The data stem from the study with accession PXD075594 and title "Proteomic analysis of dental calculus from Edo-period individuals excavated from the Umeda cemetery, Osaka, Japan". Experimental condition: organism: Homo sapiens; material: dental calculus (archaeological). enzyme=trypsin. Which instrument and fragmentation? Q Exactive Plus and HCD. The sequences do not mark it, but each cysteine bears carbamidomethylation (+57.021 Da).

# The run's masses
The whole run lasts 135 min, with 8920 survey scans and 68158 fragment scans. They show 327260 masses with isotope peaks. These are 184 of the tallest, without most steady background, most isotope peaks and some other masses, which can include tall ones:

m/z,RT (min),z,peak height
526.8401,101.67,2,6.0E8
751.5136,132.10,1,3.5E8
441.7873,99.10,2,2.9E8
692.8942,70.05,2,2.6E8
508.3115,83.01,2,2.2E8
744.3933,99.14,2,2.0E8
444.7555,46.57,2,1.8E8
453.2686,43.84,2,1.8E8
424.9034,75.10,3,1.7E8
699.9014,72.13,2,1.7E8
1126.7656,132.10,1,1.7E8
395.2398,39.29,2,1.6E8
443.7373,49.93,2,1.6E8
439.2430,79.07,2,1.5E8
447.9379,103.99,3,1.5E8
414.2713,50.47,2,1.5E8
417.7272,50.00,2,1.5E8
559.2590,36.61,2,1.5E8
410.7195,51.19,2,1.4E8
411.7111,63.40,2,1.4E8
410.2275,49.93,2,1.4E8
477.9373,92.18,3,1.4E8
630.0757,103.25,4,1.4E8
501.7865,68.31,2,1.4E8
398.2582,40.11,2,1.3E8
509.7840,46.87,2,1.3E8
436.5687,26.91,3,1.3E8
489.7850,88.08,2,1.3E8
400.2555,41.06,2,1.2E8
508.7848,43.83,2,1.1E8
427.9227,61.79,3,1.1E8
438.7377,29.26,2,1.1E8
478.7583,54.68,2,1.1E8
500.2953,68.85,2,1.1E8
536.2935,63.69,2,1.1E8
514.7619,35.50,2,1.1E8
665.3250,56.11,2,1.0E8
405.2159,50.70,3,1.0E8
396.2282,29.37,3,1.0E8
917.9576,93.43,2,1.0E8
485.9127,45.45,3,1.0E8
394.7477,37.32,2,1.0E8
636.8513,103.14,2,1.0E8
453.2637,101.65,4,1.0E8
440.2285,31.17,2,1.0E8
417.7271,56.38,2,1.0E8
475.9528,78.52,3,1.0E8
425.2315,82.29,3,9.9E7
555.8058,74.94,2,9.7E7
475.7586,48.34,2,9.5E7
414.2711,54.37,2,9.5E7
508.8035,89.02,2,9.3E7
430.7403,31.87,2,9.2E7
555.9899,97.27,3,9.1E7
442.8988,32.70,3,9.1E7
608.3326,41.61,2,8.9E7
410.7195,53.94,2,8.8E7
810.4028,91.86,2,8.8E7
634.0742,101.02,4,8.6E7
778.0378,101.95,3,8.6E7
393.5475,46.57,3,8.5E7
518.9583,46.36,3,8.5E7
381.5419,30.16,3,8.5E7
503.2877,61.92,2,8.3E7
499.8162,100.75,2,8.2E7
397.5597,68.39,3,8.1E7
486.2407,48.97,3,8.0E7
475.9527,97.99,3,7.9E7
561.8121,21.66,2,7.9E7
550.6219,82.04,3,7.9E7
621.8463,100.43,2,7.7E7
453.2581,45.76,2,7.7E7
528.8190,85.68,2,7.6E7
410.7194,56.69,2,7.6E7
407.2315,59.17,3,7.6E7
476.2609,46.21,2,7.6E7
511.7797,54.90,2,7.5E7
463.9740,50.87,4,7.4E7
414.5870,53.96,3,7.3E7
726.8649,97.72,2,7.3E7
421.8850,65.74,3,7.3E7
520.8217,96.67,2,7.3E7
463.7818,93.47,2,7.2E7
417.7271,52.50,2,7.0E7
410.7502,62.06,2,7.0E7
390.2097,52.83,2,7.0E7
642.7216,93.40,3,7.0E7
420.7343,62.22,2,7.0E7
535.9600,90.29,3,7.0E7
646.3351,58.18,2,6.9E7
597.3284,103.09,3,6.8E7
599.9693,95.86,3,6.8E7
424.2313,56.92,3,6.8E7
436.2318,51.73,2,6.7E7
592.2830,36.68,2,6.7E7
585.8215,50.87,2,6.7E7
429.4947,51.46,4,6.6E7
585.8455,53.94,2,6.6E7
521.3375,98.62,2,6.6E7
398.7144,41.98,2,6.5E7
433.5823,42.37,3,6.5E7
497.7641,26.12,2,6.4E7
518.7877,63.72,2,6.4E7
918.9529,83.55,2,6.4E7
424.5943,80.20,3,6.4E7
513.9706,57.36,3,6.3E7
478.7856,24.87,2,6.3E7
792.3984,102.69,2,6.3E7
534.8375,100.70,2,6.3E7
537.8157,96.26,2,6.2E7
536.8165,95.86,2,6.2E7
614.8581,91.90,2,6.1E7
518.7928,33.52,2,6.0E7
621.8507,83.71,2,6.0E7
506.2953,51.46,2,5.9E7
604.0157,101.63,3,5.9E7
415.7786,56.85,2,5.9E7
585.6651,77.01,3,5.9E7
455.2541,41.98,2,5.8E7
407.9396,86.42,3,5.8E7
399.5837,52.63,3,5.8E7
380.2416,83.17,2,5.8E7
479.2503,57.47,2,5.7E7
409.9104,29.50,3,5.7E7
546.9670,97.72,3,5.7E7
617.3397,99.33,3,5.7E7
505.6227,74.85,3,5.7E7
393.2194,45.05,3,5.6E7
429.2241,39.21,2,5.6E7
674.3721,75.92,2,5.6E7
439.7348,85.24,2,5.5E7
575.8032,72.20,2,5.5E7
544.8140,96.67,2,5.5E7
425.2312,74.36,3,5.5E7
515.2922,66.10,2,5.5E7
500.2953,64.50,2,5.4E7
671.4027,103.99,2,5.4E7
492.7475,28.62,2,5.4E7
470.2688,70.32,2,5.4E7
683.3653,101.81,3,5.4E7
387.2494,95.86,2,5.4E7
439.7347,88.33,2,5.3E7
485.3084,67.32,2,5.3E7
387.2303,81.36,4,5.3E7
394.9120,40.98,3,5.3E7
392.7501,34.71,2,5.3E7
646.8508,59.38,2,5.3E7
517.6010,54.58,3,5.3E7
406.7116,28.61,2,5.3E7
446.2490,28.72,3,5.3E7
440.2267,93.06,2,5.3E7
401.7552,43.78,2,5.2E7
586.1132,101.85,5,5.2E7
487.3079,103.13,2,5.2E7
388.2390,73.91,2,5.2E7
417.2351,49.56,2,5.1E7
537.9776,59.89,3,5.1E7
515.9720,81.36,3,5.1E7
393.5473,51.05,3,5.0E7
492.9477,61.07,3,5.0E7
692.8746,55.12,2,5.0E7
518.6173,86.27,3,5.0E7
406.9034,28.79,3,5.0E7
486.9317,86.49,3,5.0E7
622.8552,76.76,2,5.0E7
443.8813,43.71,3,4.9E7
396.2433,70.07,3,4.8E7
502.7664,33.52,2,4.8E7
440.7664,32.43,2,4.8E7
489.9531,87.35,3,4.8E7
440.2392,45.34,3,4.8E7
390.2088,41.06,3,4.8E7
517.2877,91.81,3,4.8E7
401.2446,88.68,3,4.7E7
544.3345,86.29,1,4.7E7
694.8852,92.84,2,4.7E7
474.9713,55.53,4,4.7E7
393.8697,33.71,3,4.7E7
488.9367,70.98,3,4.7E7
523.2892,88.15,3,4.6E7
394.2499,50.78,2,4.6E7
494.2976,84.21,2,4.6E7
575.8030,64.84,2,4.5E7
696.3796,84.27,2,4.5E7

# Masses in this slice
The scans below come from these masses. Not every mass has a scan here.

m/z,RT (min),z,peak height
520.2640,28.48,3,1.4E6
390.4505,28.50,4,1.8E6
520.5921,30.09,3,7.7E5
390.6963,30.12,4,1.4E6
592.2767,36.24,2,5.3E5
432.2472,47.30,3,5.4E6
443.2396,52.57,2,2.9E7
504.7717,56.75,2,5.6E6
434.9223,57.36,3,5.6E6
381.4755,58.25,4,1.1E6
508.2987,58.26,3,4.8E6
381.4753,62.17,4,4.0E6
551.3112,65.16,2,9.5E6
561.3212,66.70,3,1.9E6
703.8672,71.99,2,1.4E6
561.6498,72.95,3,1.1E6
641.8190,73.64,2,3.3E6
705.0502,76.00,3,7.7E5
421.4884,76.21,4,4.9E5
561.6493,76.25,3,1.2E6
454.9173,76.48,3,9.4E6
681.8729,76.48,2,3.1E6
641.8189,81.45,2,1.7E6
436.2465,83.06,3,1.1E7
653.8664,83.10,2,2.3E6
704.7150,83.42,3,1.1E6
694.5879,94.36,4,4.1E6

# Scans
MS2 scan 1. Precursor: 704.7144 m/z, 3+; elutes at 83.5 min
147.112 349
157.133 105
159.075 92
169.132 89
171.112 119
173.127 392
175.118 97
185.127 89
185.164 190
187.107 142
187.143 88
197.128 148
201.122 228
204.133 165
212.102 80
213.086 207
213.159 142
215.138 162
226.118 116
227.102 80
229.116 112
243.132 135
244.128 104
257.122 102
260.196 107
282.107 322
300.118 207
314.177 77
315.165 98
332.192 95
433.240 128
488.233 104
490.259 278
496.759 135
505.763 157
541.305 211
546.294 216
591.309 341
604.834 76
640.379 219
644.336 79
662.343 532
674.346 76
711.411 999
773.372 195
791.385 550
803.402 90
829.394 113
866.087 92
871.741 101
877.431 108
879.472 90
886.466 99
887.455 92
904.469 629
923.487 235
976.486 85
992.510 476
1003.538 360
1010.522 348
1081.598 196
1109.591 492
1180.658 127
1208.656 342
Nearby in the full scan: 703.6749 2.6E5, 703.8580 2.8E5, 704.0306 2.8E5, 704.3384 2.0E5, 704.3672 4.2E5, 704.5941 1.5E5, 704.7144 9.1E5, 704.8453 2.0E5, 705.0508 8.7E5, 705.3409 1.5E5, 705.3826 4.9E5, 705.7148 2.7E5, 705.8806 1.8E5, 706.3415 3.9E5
Peptide call: ARVVDVAPDSVVIEATGTQGK, 99%
Assignments:
  147.112 y1
  159.075 int(TG)
  171.112 int(VA)
  185.164 int(VI-CO)
  187.107 y2-NH3
  204.133 y2
  213.086 int(PD)
  213.159 int(VI)
  215.138 int(IE-CO)
  243.132 int(IE)
  282.107 int(PDS-H2O)
  300.118 int(PDS)
  315.165 y3-NH3
  332.192 y3
  433.240 y4
  490.259 y5
  496.759 b10-H2O^2
  505.763 b10^2
  541.305 b5
  546.294 b11-H2O^2
  591.309 y6
  604.834 b12^2
  640.379 b6
  644.336 y7-H2O
  662.343 y7
  711.411 b7
  773.372 y8-H2O
  791.385 y8
  886.466 y9-H2O
  904.469 y9
  923.487 b9
  992.510 b10-H2O
  1003.538 y10
  1010.522 b10
  1081.598 a11
  1109.591 b11
  1180.658 a12
  1208.656 b12

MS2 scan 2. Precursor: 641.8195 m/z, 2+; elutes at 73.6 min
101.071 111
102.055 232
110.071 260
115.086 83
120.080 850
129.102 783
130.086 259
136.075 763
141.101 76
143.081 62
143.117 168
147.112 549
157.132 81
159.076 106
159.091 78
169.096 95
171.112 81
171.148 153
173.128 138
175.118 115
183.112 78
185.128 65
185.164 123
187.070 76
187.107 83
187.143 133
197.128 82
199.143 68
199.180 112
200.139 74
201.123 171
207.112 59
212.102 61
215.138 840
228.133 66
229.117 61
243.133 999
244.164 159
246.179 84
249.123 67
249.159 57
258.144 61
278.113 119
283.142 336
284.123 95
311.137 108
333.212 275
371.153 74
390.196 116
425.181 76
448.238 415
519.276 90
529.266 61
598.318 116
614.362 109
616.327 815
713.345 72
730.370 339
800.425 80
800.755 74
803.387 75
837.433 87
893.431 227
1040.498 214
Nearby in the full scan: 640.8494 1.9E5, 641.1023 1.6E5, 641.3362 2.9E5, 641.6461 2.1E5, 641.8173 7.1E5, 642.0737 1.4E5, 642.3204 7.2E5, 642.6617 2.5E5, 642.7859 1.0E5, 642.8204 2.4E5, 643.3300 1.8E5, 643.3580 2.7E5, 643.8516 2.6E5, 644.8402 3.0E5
Peptide call: LEFYNPAN(deam)SVK, 99%
Assignments:
  102.055 immonium E
  120.080 immonium F
  129.102 y1-H2O
  130.086 y1-NH3
  136.075 immonium Y
  141.101 int(PA-CO)
  147.112 y1
  159.076 int(AN(deam)-CO)
  169.096 int(PA)
  187.070 int(AN(deam))
  187.107 int(SV)
  212.102 int(NP)
  215.138 a2
  243.133 b2
  246.179 y2
  278.113 int(YN)
  283.142 int(FY-CO)
  284.123 int(PAN(deam))
  311.137 int(FY)
  333.212 y3
  371.153 int(PAN(deam)S)
  390.196 b3
  425.181 int(FYN)
  448.238 y4
  519.276 y5
  598.318 y6-H2O
  616.327 y6
  713.345 y7-NH3
  730.370 y7
  893.431 y8
  1040.498 y9

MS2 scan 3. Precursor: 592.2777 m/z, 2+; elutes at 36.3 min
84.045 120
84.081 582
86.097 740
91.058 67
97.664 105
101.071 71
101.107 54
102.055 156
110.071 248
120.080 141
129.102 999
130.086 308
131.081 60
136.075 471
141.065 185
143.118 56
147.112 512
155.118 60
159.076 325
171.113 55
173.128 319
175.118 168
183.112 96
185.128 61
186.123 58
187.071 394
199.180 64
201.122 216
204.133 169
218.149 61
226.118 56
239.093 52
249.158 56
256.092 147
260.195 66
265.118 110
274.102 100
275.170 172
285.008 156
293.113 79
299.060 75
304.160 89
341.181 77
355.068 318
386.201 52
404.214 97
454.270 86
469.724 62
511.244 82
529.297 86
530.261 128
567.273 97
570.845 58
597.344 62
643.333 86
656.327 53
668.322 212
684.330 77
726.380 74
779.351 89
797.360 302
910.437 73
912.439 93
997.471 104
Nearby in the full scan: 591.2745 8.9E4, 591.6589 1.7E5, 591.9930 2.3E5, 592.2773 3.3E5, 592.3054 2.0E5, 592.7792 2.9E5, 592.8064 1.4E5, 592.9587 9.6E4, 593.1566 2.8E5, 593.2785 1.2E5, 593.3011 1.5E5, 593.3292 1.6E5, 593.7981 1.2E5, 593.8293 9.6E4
Peptide call: GESLETYEAGK, 99%
Assignments:
  84.045 immonium E-H2O
  84.081 immonium K-NH3
  86.097 immonium L/I
  101.107 immonium K
  102.055 immonium E
  129.102 y1-H2O
  130.086 y1-NH3
  136.075 immonium Y
  147.112 y1
  159.076 a2
  173.128 int(SL-CO)
  183.112 int(SL-H2O)
  186.123 y2-H2O
  187.071 b2
  201.122 int(SL)
  204.133 y2
  256.092 b3-H2O
  265.118 int(TY)
  274.102 b3
  275.170 y3
  293.113 int(YE)
  386.201 y4-H2O
  404.214 y4
  567.273 y5
  668.322 y6
  779.351 y7-H2O
  797.360 y7
  997.471 y9

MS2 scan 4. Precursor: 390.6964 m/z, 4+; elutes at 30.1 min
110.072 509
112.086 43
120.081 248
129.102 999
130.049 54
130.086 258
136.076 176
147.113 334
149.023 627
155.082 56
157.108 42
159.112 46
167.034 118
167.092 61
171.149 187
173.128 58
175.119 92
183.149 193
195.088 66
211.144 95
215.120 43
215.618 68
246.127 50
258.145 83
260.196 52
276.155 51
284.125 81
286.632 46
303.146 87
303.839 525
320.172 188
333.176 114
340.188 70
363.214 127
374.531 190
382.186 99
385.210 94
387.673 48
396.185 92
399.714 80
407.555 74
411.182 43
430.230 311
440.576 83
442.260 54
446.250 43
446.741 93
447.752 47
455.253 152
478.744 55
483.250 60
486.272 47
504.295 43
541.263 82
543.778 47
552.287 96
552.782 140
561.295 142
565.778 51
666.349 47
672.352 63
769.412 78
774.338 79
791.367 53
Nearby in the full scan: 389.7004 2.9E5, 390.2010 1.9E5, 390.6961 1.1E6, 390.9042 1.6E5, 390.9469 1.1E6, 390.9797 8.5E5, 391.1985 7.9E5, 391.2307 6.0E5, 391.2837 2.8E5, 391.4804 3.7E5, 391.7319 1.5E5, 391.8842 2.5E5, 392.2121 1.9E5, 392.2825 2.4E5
Peptide call: CLHSVGHPLEPGQ(deam)K, 99%
Assignments:
  110.072 immonium H
  129.102 y1-H2O
  130.086 y1-NH3
  147.113 y1
  167.092 y3^2
  215.618 y4^2
  246.127 a2
  258.145 y2-H2O
  276.155 y2
  284.125 int(EPG)
  333.176 y3
  340.188 int(PLE)
  385.210 y7^2
  396.185 b7^2
  411.182 b3
  430.230 y4
  541.263 y5-H2O
  565.778 b10^2
  672.352 y6
  769.412 y7
  791.367 b7

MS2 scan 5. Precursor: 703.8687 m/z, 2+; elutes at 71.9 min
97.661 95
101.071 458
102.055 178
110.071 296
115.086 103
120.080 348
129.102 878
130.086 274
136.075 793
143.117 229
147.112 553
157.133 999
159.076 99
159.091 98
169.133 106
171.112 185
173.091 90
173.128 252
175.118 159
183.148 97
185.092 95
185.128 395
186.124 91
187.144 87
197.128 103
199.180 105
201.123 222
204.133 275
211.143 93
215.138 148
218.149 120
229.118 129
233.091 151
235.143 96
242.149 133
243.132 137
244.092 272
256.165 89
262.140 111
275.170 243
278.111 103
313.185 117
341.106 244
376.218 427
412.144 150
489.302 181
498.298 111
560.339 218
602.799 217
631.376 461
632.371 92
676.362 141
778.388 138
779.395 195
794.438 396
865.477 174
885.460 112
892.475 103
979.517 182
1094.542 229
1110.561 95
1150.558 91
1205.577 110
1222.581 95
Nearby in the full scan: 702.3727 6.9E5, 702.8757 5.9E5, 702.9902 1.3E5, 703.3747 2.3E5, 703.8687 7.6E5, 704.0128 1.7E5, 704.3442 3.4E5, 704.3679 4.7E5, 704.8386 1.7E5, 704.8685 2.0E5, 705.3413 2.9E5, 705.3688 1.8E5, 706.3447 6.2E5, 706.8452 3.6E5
Peptide call: AIQDNAYAALTAGK, 99%
Assignments:
  101.071 immonium Q
  129.102 y1-H2O
  130.086 y1-NH3
  136.075 immonium Y
  147.112 y1
  157.133 a2
  173.091 int(TA)
  185.128 b2
  186.124 y2-H2O
  187.144 int(LT-CO)
  197.128 int(LT-H2O)
  204.133 y2
  215.138 int(LT)
  242.149 int(IQ)
  244.092 int(QD)
  256.165 int(AAL)
  275.170 y3
  313.185 b3
  376.218 y4
  489.302 y5
  560.339 y6
  602.799 y12-H2O^2
  631.376 y7
  794.438 y8
  865.477 y9
  979.517 y10
  1094.542 y11
  1205.577 y12-NH3

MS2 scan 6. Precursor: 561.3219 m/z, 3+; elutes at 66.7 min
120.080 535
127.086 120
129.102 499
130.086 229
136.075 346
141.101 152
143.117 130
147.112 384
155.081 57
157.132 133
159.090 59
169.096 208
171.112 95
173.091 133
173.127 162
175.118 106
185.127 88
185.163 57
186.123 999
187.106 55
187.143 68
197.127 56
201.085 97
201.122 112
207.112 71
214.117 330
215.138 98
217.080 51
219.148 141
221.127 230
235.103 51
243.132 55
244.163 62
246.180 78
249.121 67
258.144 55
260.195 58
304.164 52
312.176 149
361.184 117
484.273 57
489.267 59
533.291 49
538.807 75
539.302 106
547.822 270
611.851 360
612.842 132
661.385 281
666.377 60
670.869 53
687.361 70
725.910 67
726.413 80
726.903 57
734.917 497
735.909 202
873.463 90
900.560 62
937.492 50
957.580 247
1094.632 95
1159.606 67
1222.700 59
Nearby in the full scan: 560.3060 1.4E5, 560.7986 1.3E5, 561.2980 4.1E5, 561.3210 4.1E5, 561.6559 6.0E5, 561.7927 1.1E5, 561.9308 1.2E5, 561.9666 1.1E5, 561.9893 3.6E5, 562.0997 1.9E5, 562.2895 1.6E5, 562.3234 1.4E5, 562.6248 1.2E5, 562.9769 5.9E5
Peptide call: NVFVGAHGNSIRALVK, 99%
Assignments:
  120.080 immonium F
  129.102 y1-H2O
  130.086 y1-NH3
  147.112 y1
  157.132 int(AL-CO)
  173.127 int(SI-CO)
  185.127 int(AL)
  186.123 a2
  201.122 int(SI)
  214.117 b2
  246.180 y2
  304.164 int(FVG)
  361.184 b3
  539.302 y10-NH3^2
  547.822 y10^2
  611.851 y12^2
  661.385 y13^2
  725.910 y14-H2O^2
  726.413 y14-NH3^2
  734.917 y14^2
  900.560 y8
  957.580 y9
  1094.632 y10
  1222.700 y12

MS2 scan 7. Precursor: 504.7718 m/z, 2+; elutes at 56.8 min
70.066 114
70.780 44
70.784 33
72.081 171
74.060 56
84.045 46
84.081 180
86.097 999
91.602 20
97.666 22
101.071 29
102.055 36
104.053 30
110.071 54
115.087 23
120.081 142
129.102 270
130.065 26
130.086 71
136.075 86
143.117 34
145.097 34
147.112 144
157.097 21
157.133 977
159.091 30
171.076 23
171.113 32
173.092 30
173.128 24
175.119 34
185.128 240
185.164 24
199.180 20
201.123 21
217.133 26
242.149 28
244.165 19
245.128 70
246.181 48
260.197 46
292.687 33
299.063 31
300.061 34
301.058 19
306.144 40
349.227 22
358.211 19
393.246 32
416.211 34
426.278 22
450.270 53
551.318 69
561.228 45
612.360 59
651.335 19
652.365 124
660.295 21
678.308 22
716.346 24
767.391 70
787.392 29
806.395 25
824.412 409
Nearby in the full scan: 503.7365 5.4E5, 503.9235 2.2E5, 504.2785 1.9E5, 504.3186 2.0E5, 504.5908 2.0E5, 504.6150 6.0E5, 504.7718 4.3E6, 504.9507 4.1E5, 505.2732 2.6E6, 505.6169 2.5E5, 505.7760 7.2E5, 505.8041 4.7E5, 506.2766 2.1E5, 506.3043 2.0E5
Peptide call: ALGDTTGFVK, 99%
Assignments:
  72.081 immonium V
  74.060 immonium T
  84.081 immonium K-NH3
  86.097 immonium L/I
  120.081 immonium F
  129.102 y1-H2O
  130.086 y1-NH3
  143.117 int(LG-CO)
  147.112 y1
  157.133 a2
  171.113 int(LG)
  185.128 b2
  242.149 b3
  246.181 y2
  306.144 int(TGF)
  393.246 y3
  450.270 y4
  551.318 y5
  652.365 y6
  767.391 y7
  806.395 y8-H2O
  824.412 y8

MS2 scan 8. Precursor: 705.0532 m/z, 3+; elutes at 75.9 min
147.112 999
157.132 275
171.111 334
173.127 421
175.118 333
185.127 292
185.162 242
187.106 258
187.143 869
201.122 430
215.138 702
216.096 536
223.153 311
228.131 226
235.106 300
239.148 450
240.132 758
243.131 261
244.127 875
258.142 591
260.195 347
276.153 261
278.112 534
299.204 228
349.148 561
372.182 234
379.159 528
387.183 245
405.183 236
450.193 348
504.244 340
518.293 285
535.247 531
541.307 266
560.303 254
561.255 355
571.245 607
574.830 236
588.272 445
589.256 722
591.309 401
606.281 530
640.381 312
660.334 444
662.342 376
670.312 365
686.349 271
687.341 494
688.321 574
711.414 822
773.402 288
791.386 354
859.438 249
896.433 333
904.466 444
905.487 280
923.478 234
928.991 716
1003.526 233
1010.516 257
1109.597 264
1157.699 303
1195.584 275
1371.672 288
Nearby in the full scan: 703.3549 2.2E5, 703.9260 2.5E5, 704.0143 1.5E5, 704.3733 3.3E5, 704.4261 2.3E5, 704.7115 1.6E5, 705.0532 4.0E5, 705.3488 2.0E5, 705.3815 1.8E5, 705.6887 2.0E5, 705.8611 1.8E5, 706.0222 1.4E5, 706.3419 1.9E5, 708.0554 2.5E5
Peptide call: ARVVDVAPDSVVIEATGTQGK as its M+1 isotope, 90%
Assignments:
  147.112 y1
  187.106 y2-NH3
  541.307 b5
  591.309 y6
  640.381 b6
  662.342 y7
  711.414 b7
  791.386 y8
  904.466 y9
  905.487 b9-H2O
  923.478 b9
  1003.526 y10
  1010.516 b10
  1109.597 b11

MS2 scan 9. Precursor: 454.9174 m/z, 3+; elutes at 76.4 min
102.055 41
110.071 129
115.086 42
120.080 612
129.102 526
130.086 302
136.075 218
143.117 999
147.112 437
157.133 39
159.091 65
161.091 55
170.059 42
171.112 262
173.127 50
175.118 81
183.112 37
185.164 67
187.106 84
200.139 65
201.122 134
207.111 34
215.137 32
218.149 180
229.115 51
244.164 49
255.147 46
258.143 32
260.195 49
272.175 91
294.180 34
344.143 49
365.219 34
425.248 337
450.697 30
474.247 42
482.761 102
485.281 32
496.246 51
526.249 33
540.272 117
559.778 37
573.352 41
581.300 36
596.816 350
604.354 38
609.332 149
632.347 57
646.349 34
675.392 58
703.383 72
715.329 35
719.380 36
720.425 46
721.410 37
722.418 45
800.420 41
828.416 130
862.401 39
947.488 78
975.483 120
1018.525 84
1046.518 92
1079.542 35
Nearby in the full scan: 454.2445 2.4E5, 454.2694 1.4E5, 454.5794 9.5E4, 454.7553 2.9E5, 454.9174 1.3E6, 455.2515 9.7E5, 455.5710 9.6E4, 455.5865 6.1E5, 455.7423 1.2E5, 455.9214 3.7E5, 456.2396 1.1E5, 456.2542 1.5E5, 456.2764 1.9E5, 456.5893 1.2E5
Peptide call: AVLDDIRSGAFAK, 99%
Assignments:
  120.080 immonium F
  129.102 y1-H2O
  130.086 y1-NH3
  143.117 a2
  147.112 y1
  171.112 b2
  183.112 y3^2
  200.139 y2-H2O
  201.122 y2-NH3
  218.149 y2
  229.115 int(LD)
  344.143 int(LDD)
  365.219 y3
  425.248 y8^2
  474.247 y9-NH3^2
  482.761 y9^2
  540.272 y10^2
  596.816 y11^2
  646.349 y12^2
  719.380 y7-NH3
  947.488 y9-NH3
  1079.542 y10

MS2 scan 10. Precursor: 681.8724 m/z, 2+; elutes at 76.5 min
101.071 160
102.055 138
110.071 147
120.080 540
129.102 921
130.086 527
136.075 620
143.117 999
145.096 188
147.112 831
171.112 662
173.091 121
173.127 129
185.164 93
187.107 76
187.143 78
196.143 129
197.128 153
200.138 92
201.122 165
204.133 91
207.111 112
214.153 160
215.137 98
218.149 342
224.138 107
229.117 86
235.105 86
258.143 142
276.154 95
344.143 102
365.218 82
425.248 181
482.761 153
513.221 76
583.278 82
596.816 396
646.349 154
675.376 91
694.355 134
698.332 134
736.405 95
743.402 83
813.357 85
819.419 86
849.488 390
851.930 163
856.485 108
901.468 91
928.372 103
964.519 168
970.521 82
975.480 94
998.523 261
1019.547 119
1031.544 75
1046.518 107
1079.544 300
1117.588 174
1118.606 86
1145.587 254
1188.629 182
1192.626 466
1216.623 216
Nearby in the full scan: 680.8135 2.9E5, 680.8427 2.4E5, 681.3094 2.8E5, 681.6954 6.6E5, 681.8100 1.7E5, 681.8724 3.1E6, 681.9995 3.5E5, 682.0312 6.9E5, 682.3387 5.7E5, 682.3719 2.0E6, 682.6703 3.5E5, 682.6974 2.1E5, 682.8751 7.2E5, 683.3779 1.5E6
The same neutral mass as scan 9, at another charge and at about the same time. Shared peaks include that scan's y1, y2, y3, y8^2, y9^2, y10, y11^2 and y12^2.
Peptide call: AVLDDIRSGAFAK, 99%
Assignments:
  120.080 immonium F
  129.102 y1-H2O
  130.086 y1-NH3
  143.117 a2
  147.112 y1
  171.112 b2
  200.138 y2-H2O
  201.122 y2-NH3
  218.149 y2
  229.117 int(LD)
  344.143 int(LDD)
  365.218 y3
  425.248 y8^2
  482.761 y9^2
  596.816 y11^2
  646.349 y12^2
  736.405 y7
  849.488 y8
  964.519 y9
  970.521 a10
  998.523 b10
  1079.544 y10
  1117.588 a11
  1145.587 b11
  1188.629 a12
  1192.626 y11
  1216.623 b12

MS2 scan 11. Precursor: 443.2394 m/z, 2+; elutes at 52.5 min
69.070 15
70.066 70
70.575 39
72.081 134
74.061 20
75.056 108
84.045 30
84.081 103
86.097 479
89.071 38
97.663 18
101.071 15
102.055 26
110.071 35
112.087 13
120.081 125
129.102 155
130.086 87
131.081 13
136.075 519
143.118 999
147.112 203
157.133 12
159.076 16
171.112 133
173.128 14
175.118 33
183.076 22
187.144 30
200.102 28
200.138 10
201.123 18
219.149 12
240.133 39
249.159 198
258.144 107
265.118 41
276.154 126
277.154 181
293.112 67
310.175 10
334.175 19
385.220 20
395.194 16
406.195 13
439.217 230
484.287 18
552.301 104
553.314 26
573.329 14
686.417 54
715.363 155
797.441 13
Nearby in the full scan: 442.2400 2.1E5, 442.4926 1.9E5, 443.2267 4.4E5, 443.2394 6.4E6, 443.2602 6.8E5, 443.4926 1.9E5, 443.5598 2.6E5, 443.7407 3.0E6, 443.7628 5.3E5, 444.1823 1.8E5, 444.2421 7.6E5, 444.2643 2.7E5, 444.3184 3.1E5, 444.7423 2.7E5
Peptide call: GIYLYEK, 75%
Assignments:
  84.045 immonium E-H2O
  84.081 immonium K-NH3
  86.097 immonium L/I
  102.055 immonium E
  129.102 y1-H2O
  130.086 y1-NH3
  136.075 immonium Y
  143.118 a2
  147.112 y1
  171.112 b2
  249.159 int(IY-CO)
  258.144 y2-H2O
  265.118 int(YE-CO)
  276.154 y2
  277.154 int(IY)
  293.112 int(YE)
  334.175 b3
  406.195 int(LYE)
  439.217 y3
  552.301 y4
  715.363 y5

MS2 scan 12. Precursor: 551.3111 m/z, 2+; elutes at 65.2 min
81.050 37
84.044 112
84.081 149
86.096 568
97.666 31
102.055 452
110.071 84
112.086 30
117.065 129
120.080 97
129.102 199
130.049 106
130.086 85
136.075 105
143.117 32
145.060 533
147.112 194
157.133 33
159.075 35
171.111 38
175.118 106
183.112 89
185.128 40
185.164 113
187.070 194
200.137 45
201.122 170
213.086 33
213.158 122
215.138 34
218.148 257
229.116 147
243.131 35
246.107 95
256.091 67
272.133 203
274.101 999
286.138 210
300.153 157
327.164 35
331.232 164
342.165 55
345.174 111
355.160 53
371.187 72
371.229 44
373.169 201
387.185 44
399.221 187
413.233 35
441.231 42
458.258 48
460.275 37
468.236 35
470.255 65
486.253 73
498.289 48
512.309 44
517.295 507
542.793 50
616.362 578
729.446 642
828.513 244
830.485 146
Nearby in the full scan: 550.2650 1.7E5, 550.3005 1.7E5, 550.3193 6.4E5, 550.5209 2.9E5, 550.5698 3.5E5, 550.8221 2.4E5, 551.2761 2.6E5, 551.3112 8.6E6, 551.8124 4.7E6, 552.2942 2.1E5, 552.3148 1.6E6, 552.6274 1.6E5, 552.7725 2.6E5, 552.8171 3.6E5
Peptide call: SGEVLVGE(me)VAK, 45%
Assignments:
  84.044 immonium E-H2O
  84.081 immonium K-NH3
  86.096 immonium L/I
  102.055 immonium E
  117.065 a2
  129.102 y1-H2O
  130.086 y1-NH3
  143.117 int(VA-CO)
  145.060 b2
  147.112 y1
  159.075 int(GE-CO)
  171.111 int(VA)
  185.164 int(VL-CO)
  187.070 int(GE)
  200.137 y2-H2O
  201.122 y2-NH3
  213.158 int(VL)
  215.138 int(E(me)V-CO)
  218.148 y2
  229.116 int(EV)
  243.131 int(E(me)V)
  246.107 a3
  256.091 b3-H2O
  274.101 b3
  286.138 int(GEV)
  300.153 int(VGE(me))
  345.174 a4
  355.160 b4-H2O
  371.187 int(GE(me)VA)
  373.169 b4
  399.221 int(GEVL)
  413.233 int(LVGE(me))
  458.258 a5
  460.275 y4
  486.253 b5
  517.295 y5
  542.793 p-NH3^2
  616.362 y6
  729.446 y7
  828.513 y8

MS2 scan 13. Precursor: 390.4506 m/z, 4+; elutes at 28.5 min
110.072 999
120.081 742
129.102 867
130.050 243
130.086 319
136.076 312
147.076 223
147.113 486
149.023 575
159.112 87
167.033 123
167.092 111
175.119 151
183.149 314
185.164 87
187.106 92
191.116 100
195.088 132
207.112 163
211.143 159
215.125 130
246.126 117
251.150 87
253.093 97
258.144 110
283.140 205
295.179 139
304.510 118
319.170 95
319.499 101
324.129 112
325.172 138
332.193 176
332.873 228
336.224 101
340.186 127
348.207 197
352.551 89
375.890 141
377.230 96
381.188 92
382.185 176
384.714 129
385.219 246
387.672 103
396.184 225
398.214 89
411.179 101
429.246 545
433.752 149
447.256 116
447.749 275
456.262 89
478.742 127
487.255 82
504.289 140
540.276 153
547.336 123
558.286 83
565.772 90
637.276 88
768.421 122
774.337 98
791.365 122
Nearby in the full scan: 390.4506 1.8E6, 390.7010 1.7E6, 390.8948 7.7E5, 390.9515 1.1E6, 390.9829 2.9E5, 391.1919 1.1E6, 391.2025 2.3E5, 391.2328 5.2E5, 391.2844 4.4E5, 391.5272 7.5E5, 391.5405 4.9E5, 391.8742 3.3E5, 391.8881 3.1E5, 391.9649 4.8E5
Relative to scan 4, the neutral mass is about 0.98 Da lighter. Recurring here: scan 4's b3, b7, b7^2, b10^2 and y1. Moved by the same mass, divided by the ion's charge: that scan's y3 to 332.193, y4 to 429.246, y4^2 to 215.125, y7 to 768.421, y7^2 to 384.714.
Peptide call: CLHSVGHPLEPGQK, 90%
Assignments:
  110.072 immonium H
  129.102 y1-H2O
  130.086 y1-NH3
  147.113 y1
  215.125 y4^2
  246.126 a2
  258.144 y2-NH3
  283.140 int(PGQ)
  332.193 y3
  340.186 int(PLE)
  381.188 int(HSVG)
  384.714 y7^2
  396.184 b7^2
  411.179 b3
  429.246 y4
  540.276 y5-H2O
  558.286 y5
  565.772 b10^2
  768.421 y7
  791.365 b7

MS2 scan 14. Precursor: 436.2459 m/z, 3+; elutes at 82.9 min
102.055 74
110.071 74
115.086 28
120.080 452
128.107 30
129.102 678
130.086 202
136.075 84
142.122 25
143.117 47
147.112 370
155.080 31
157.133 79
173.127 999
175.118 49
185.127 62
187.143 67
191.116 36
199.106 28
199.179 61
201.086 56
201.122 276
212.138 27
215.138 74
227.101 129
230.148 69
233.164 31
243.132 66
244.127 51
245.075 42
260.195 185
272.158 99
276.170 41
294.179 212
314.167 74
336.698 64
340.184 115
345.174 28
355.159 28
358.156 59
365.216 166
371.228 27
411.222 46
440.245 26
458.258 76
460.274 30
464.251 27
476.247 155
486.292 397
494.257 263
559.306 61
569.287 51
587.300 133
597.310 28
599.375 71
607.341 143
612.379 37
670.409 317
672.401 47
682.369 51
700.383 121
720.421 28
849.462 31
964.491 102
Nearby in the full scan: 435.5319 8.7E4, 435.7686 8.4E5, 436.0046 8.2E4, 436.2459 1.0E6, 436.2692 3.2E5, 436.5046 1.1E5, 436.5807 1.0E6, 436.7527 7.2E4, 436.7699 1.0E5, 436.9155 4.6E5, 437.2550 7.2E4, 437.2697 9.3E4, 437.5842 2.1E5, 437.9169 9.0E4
Peptide call: LTKDELIEAFK, 99%
Assignments:
  102.055 immonium E
  120.080 immonium F
  129.102 y1-H2O
  130.086 y1-NH3
  147.112 y1
  187.143 a2
  215.138 b2
  276.170 y2-H2O
  294.179 y2
  314.167 int(IEA)
  345.174 int(TKD)
  358.156 int(DEL)
  365.216 y3
  440.245 b4-H2O
  458.258 b4
  476.247 y4-H2O
  494.257 y4
  559.306 a5
  569.287 b5-H2O
  587.300 b5
  607.341 y5
  682.369 b6-H2O
  700.383 b6
  720.421 y6
  849.462 y7
  964.491 y8

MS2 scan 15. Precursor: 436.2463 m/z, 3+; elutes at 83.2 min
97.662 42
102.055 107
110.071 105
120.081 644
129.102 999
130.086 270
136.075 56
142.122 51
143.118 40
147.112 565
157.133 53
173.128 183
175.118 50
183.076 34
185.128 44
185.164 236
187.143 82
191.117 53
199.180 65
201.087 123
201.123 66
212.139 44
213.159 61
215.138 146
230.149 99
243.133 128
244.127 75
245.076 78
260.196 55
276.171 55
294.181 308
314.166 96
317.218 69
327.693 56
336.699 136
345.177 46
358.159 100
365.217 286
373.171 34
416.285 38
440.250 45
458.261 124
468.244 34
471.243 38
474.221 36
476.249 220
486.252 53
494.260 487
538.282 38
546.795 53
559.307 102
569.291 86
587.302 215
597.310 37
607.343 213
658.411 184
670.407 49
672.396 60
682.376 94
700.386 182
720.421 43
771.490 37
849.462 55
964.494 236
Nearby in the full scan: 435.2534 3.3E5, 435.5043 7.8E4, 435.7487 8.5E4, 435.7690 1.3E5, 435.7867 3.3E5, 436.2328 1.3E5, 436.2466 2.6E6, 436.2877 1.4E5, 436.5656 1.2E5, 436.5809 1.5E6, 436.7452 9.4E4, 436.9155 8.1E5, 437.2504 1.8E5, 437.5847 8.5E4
The same precursor as scan 14 and at about the same time. Shared peaks include that scan's y1, y2, y3, y4, y5, y6, y7 and y8.
Peptide call: LTKDELIEAFK, 99%
Assignments:
  102.055 immonium E
  120.081 immonium F
  129.102 y1-H2O
  130.086 y1-NH3
  147.112 y1
  183.076 int(EA-H2O)
  187.143 a2
  201.087 int(EA)
  212.139 int(TK-H2O)
  215.138 b2
  230.149 int(TK)
  243.133 int(EL)
  244.127 int(KD)
  245.076 int(DE)
  276.171 y2-H2O
  294.181 y2
  345.177 int(TKD)
  358.159 int(DEL)
  365.217 y3
  373.171 int(KDE)
  440.250 b4-H2O
  458.261 b4
  471.243 int(DELI)
  474.221 int(TKDE)
  476.249 y4-H2O
  486.252 int(KDEL)
  494.260 y4
  538.282 y9-NH3^2
  546.795 y9^2
  559.307 a5
  569.291 b5-H2O
  587.302 b5
  607.343 y5
  682.376 b6-H2O
  700.386 b6
  720.421 y6
  849.462 y7
  964.494 y8

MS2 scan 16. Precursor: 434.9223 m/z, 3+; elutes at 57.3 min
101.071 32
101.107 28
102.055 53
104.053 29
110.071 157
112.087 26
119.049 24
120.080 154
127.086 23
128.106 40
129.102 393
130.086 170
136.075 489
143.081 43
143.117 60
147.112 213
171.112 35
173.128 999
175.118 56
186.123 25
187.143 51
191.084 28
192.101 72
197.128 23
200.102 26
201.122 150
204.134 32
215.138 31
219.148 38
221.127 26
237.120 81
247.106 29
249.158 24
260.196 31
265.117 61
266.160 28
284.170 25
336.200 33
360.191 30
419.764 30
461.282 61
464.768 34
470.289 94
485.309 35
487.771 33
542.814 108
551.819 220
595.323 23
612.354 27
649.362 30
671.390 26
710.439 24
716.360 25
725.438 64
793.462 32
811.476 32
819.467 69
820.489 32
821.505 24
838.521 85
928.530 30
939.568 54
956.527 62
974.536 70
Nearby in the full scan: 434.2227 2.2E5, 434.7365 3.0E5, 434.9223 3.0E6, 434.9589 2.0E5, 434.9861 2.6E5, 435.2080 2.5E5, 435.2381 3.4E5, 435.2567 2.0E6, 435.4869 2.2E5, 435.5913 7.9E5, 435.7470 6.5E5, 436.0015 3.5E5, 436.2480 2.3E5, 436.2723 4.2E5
Peptide call: SLYTIIRATHK, 99%
Assignments:
  101.107 immonium K
  110.071 immonium H
  112.087 immonium R-NH3
  129.102 y1-H2O
  130.086 y1-NH3
  136.075 immonium Y
  147.112 y1
  173.128 a2
  187.143 int(TI-CO)
  197.128 int(TI-H2O)
  201.122 b2
  215.138 int(TI)
  237.120 int(YT-CO)
  247.106 int(YT-H2O)
  265.117 int(YT)
  266.160 y2-H2O
  284.170 y2
  419.764 y7^2
  461.282 y8-H2O^2
  470.289 y8^2
  542.814 y9-H2O^2
  551.819 y9^2
  595.323 y5-NH3
  612.354 y5
  725.438 y6
  838.521 y7
  939.568 y8

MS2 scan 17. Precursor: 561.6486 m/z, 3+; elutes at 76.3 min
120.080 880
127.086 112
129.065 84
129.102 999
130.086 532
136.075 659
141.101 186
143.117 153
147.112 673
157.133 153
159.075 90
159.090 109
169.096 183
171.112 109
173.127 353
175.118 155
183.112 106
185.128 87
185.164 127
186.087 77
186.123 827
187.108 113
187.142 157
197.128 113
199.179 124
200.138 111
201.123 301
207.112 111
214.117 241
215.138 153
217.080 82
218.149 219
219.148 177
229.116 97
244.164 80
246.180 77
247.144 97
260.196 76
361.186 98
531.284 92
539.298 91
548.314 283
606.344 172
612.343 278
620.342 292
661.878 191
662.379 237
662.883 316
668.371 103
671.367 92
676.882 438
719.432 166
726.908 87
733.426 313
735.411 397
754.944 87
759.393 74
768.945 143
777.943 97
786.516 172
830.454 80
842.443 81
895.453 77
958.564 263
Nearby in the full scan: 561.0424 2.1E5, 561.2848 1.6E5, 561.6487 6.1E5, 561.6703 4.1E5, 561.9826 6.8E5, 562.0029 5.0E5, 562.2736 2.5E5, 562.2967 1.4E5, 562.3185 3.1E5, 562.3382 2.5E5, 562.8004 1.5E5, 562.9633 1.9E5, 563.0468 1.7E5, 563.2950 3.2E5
Against scan 6, the neutral mass is about 0.98 Da heavier. Recurring here: scan 6's b2, b3, y1 and y2. Shifted by that mass, divided by the ion's charge: scan 6's y9 to 958.564, y10^2 to 548.314, y12^2 to 612.343, y13^2 to 661.878, y14^2 to 735.411.
Peptide call: NVFVGAHGN(deam)SIRALVK, 95%
Assignments:
  120.080 immonium F
  129.102 y1-H2O
  130.086 y1-NH3
  147.112 y1
  186.123 a2
  214.117 b2
  246.180 y2
  361.186 b3
  548.314 y10^2
  612.343 y12^2
  661.878 y13^2
  662.379 y13^2 13C
  662.883 y13^2 13C2
  735.411 y14^2
  786.516 y7
  958.564 y9

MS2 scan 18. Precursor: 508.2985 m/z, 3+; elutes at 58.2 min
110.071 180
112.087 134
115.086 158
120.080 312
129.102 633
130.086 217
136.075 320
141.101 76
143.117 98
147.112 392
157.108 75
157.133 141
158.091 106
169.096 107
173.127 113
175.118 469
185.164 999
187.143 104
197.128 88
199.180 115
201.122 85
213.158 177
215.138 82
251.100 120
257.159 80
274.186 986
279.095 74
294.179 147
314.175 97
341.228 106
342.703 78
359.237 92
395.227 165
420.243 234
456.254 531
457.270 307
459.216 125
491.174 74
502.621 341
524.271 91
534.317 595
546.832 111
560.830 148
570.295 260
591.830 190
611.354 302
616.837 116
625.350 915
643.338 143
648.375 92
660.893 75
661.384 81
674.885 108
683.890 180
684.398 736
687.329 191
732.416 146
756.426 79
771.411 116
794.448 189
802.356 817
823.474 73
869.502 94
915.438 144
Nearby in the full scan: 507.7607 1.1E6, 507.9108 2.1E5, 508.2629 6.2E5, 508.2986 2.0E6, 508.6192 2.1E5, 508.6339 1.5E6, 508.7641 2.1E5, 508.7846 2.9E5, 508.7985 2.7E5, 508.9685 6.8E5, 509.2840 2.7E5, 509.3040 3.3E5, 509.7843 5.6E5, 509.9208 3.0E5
Peptide call: RALDNIRPALEVR, 99%
Assignments:
  112.087 immonium R-NH3
  141.101 int(PA-CO)
  157.108 y1-H2O
  158.091 y1-NH3
  169.096 int(PA)
  175.118 y1
  257.159 y2-NH3
  274.186 y2
  294.179 y5^2
  341.228 b3
  342.703 y6^2
  420.243 b7^2
  456.254 b4
  502.621 p-NH3^3
  534.317 y9^2
  560.830 b10^2
  570.295 b5
  591.830 y10^2
  616.837 b11-NH3^2
  625.350 b11^2
  648.375 y11^2
  674.885 b12^2
  683.890 y12^2
  684.398 y6
  823.474 y7-NH3

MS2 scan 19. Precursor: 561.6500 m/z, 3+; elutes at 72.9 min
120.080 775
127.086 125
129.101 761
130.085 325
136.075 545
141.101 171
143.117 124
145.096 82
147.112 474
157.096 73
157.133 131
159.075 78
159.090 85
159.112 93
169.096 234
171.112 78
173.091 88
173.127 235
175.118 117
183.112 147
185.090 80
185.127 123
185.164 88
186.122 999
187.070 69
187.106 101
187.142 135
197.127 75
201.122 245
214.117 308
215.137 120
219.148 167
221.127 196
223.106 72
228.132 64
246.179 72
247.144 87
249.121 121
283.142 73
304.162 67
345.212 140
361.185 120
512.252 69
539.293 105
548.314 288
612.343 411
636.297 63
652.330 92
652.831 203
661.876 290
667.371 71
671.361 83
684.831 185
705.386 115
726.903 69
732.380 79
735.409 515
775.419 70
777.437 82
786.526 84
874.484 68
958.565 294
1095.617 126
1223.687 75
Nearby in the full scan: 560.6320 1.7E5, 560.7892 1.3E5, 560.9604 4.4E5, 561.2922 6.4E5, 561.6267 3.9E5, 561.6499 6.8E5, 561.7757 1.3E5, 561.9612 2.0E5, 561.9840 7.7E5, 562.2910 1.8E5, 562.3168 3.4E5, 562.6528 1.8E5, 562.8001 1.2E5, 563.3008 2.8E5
Same precursor as scan 17, but 3 min earlier. The peaks in common include scan 17's b3, y1, y2, y9, y10^2, y12^2, y13^2 and y14^2.
Peptide call: NVFVGAHGN(deam)SIRALVK, 95%
Assignments:
  120.080 immonium F
  129.101 y1-H2O
  130.085 y1-NH3
  147.112 y1
  157.096 int(VG)
  157.133 int(AL-CO)
  173.127 int(SI-CO)
  183.112 int(SI-H2O)
  185.127 int(AL)
  186.122 a2
  201.122 int(SI)
  214.117 b2
  219.148 int(VF-CO)
  228.132 int(VGA)
  246.179 y2
  247.144 int(VF)
  304.162 int(FVG)
  361.185 b3
  548.314 y10^2
  612.343 y12^2
  661.876 y13^2
  726.903 y14-NH3^2
  735.409 y14^2
  958.565 y9
  1095.617 y10
  1223.687 y12

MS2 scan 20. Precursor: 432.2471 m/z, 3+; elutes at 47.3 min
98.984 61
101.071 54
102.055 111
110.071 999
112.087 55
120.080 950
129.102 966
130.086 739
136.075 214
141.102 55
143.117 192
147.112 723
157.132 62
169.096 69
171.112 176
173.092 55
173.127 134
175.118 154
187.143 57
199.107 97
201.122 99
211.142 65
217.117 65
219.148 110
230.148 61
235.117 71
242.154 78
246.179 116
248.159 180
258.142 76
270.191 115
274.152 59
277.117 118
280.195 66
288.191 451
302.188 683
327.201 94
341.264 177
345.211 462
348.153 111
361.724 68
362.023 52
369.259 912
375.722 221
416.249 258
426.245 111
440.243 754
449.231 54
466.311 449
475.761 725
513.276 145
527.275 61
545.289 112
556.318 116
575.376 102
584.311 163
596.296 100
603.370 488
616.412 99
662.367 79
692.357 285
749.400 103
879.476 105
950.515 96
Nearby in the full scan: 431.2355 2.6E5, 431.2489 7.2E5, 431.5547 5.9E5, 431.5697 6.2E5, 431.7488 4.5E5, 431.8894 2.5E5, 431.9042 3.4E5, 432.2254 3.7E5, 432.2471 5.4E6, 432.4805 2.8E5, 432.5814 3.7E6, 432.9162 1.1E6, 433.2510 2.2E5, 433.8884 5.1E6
Peptide call: RLVPHFEAPTK, 99%
Assignments:
  102.055 immonium E
  110.071 immonium H
  112.087 immonium R-NH3
  120.080 immonium F
  129.102 y1-H2O
  130.086 y1-NH3
  141.102 int(AP-CO)
  147.112 y1
  169.096 int(AP)
  171.112 int(PT-CO)
  199.107 int(PT)
  230.148 y2-H2O
  235.117 int(PH)
  248.159 y2
  270.191 b2
  277.117 int(FE)
  302.188 b5^2
  327.201 y3-H2O
  341.264 a3
  345.211 y3
  348.153 int(FEA)
  369.259 b3
  375.722 b6^2
  416.249 y4
  426.245 p-H2O^3
  440.243 b7^2
  466.311 b4
  475.761 b8^2
  513.276 y9^2
  527.275 y5-H2O
  545.289 y5
  575.376 a5
  603.370 b5
  692.357 y6
  879.476 b7
  950.515 b8

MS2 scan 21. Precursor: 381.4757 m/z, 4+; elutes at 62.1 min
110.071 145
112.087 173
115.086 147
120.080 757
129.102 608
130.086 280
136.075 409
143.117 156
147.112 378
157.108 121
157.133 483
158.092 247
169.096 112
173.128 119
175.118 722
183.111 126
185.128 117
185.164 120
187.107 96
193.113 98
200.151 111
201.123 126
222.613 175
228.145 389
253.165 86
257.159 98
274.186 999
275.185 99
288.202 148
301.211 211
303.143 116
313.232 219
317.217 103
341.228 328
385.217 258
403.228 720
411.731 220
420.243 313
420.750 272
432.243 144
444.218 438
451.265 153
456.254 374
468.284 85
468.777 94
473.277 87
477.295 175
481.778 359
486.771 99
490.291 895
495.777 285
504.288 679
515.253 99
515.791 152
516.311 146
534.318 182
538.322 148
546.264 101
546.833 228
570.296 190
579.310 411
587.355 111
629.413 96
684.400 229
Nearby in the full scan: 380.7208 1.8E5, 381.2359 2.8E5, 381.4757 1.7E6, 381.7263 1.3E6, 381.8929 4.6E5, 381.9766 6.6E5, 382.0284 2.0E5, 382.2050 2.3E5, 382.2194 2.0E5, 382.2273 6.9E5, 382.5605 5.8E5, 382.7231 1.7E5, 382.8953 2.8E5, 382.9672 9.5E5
Same neutral mass as scan 18, in a different charge state, but 4 min later. Recurring here: that scan's b3, b4, b5, b7^2, y1, y2, y6 and y9^2.
Peptide call: RALDNIRPALEVR, 99%
Assignments:
  112.087 immonium R-NH3
  157.108 y1-H2O
  157.133 int(AL-CO)
  158.092 y1-NH3
  169.096 int(PA)
  175.118 y1
  185.128 int(AL)
  193.113 y3-H2O^2
  200.151 a2
  228.145 b2
  257.159 y2-NH3
  274.186 y2
  313.232 a3
  341.228 b3
  385.217 y3-H2O
  403.228 y3
  411.731 b7-NH3^2
  420.243 b7^2
  420.750 y7^2
  456.254 b4
  477.295 y8^2
  495.777 b9-NH3^2
  504.288 b9^2
  516.311 y4
  534.318 y9^2
  570.296 b5
  684.400 y6

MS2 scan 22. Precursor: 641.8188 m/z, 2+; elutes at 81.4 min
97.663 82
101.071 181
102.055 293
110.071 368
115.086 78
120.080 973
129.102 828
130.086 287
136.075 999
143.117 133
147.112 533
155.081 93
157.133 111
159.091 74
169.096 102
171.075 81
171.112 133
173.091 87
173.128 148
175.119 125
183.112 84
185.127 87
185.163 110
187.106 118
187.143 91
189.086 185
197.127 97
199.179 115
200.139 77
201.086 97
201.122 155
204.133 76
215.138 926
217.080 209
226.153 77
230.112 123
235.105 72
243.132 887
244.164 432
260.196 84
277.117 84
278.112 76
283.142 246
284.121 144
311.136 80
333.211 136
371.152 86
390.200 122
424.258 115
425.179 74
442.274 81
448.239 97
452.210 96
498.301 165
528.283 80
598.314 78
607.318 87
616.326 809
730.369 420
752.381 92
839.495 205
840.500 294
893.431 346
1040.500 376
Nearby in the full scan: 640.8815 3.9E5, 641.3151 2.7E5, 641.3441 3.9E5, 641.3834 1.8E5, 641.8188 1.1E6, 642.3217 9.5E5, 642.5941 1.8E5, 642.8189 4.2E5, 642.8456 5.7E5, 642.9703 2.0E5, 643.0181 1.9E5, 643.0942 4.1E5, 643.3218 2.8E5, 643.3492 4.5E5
Same precursor as scan 2, but 8 min later. Recurring here: scan 2's b3, y1, y3, y4, y6, y7, y8 and y9.
Peptide call: LEFYNPAN(deam)SVK, 99%
Assignments:
  102.055 immonium E
  120.080 immonium F
  129.102 y1-H2O
  130.086 y1-NH3
  136.075 immonium Y
  147.112 y1
  169.096 int(PA)
  187.106 int(SV)
  215.138 a2
  243.132 b2
  277.117 int(EF)
  278.112 int(YN)
  283.142 int(FY-CO)
  284.121 int(PAN(deam))
  311.136 int(FY)
  333.211 y3
  371.152 int(PAN(deam)S)
  390.200 b3
  425.179 int(FYN)
  448.239 y4
  598.314 y6-H2O
  616.326 y6
  730.369 y7
  893.431 y8
  1040.500 y9

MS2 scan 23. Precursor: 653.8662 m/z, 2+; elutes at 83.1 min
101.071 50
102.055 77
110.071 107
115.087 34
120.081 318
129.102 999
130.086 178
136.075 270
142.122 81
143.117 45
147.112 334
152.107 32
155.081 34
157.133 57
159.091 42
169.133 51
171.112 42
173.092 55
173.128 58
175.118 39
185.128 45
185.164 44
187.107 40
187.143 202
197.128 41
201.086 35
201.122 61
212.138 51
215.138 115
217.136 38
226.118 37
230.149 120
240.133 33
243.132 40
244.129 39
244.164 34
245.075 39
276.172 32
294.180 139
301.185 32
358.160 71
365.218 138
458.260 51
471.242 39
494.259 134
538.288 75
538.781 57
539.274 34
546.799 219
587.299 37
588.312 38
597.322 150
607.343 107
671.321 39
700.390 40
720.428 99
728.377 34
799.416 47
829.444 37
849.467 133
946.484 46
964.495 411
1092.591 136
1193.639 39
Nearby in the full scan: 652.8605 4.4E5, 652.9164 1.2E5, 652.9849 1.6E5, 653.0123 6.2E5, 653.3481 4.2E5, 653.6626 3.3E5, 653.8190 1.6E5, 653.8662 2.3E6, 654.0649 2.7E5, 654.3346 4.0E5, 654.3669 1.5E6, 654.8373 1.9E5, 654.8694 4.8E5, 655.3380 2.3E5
Same neutral mass as scan 15, at another charge and at about the same time. Recurring here: scan 15's y2, y3, y4, y5, y6, y7, y8 and y9^2.
Peptide call: LTKDELIEAFK, 99%
Assignments:
  102.055 immonium E
  120.081 immonium F
  129.102 y1-H2O
  130.086 y1-NH3
  147.112 y1
  173.092 int(EA-CO)
  187.143 a2
  197.128 b2-H2O
  201.086 int(EA)
  212.138 int(TK-H2O)
  215.138 b2
  230.149 int(TK)
  243.132 int(EL)
  244.129 int(KD)
  245.075 int(DE)
  294.180 y2
  358.160 int(DEL)
  365.218 y3
  458.260 b4
  471.242 int(DELI)
  494.259 y4
  538.288 y9-NH3^2
  546.799 y9^2
  587.299 b5
  588.312 y10-H2O^2
  597.322 y10^2
  607.343 y5
  700.390 b6
  720.428 y6
  849.467 y7
  946.484 y8-H2O
  964.495 y8
  1092.591 y9
  1193.639 y10

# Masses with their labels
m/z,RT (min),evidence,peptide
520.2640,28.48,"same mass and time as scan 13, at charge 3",CLHSVGHPLEPGQK
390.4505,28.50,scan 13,CLHSVGHPLEPGQK
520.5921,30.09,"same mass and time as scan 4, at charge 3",CLHSVGHPLEPGQ(deam)K
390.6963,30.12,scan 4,CLHSVGHPLEPGQ(deam)K
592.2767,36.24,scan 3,GESLETYEAGK
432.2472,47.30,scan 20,RLVPHFEAPTK
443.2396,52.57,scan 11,GIYLYEK (uncertain)
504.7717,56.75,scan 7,ALGDTTGFVK
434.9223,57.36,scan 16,SLYTIIRATHK
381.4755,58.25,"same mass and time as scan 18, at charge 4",RALDNIRPALEVR
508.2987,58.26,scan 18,RALDNIRPALEVR
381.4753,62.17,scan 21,RALDNIRPALEVR
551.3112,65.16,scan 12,SGEVLVGE(me)VAK (only a guess)
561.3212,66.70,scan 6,NVFVGAHGNSIRALVK
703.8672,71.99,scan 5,AIQDNAYAALTAGK
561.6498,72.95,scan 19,NVFVGAHGN(deam)SIRALVK
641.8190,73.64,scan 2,LEFYNPAN(deam)SVK
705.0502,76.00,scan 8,ARVVDVAPDSVVIEATGTQGK as its M+1 isotope
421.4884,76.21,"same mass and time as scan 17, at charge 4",NVFVGAHGN(deam)SIRALVK
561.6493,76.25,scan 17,NVFVGAHGN(deam)SIRALVK
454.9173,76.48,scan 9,AVLDDIRSGAFAK
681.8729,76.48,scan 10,AVLDDIRSGAFAK
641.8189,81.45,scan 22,LEFYNPAN(deam)SVK
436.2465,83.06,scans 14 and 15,LTKDELIEAFK
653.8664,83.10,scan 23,LTKDELIEAFK
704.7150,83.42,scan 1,ARVVDVAPDSVVIEATGTQGK
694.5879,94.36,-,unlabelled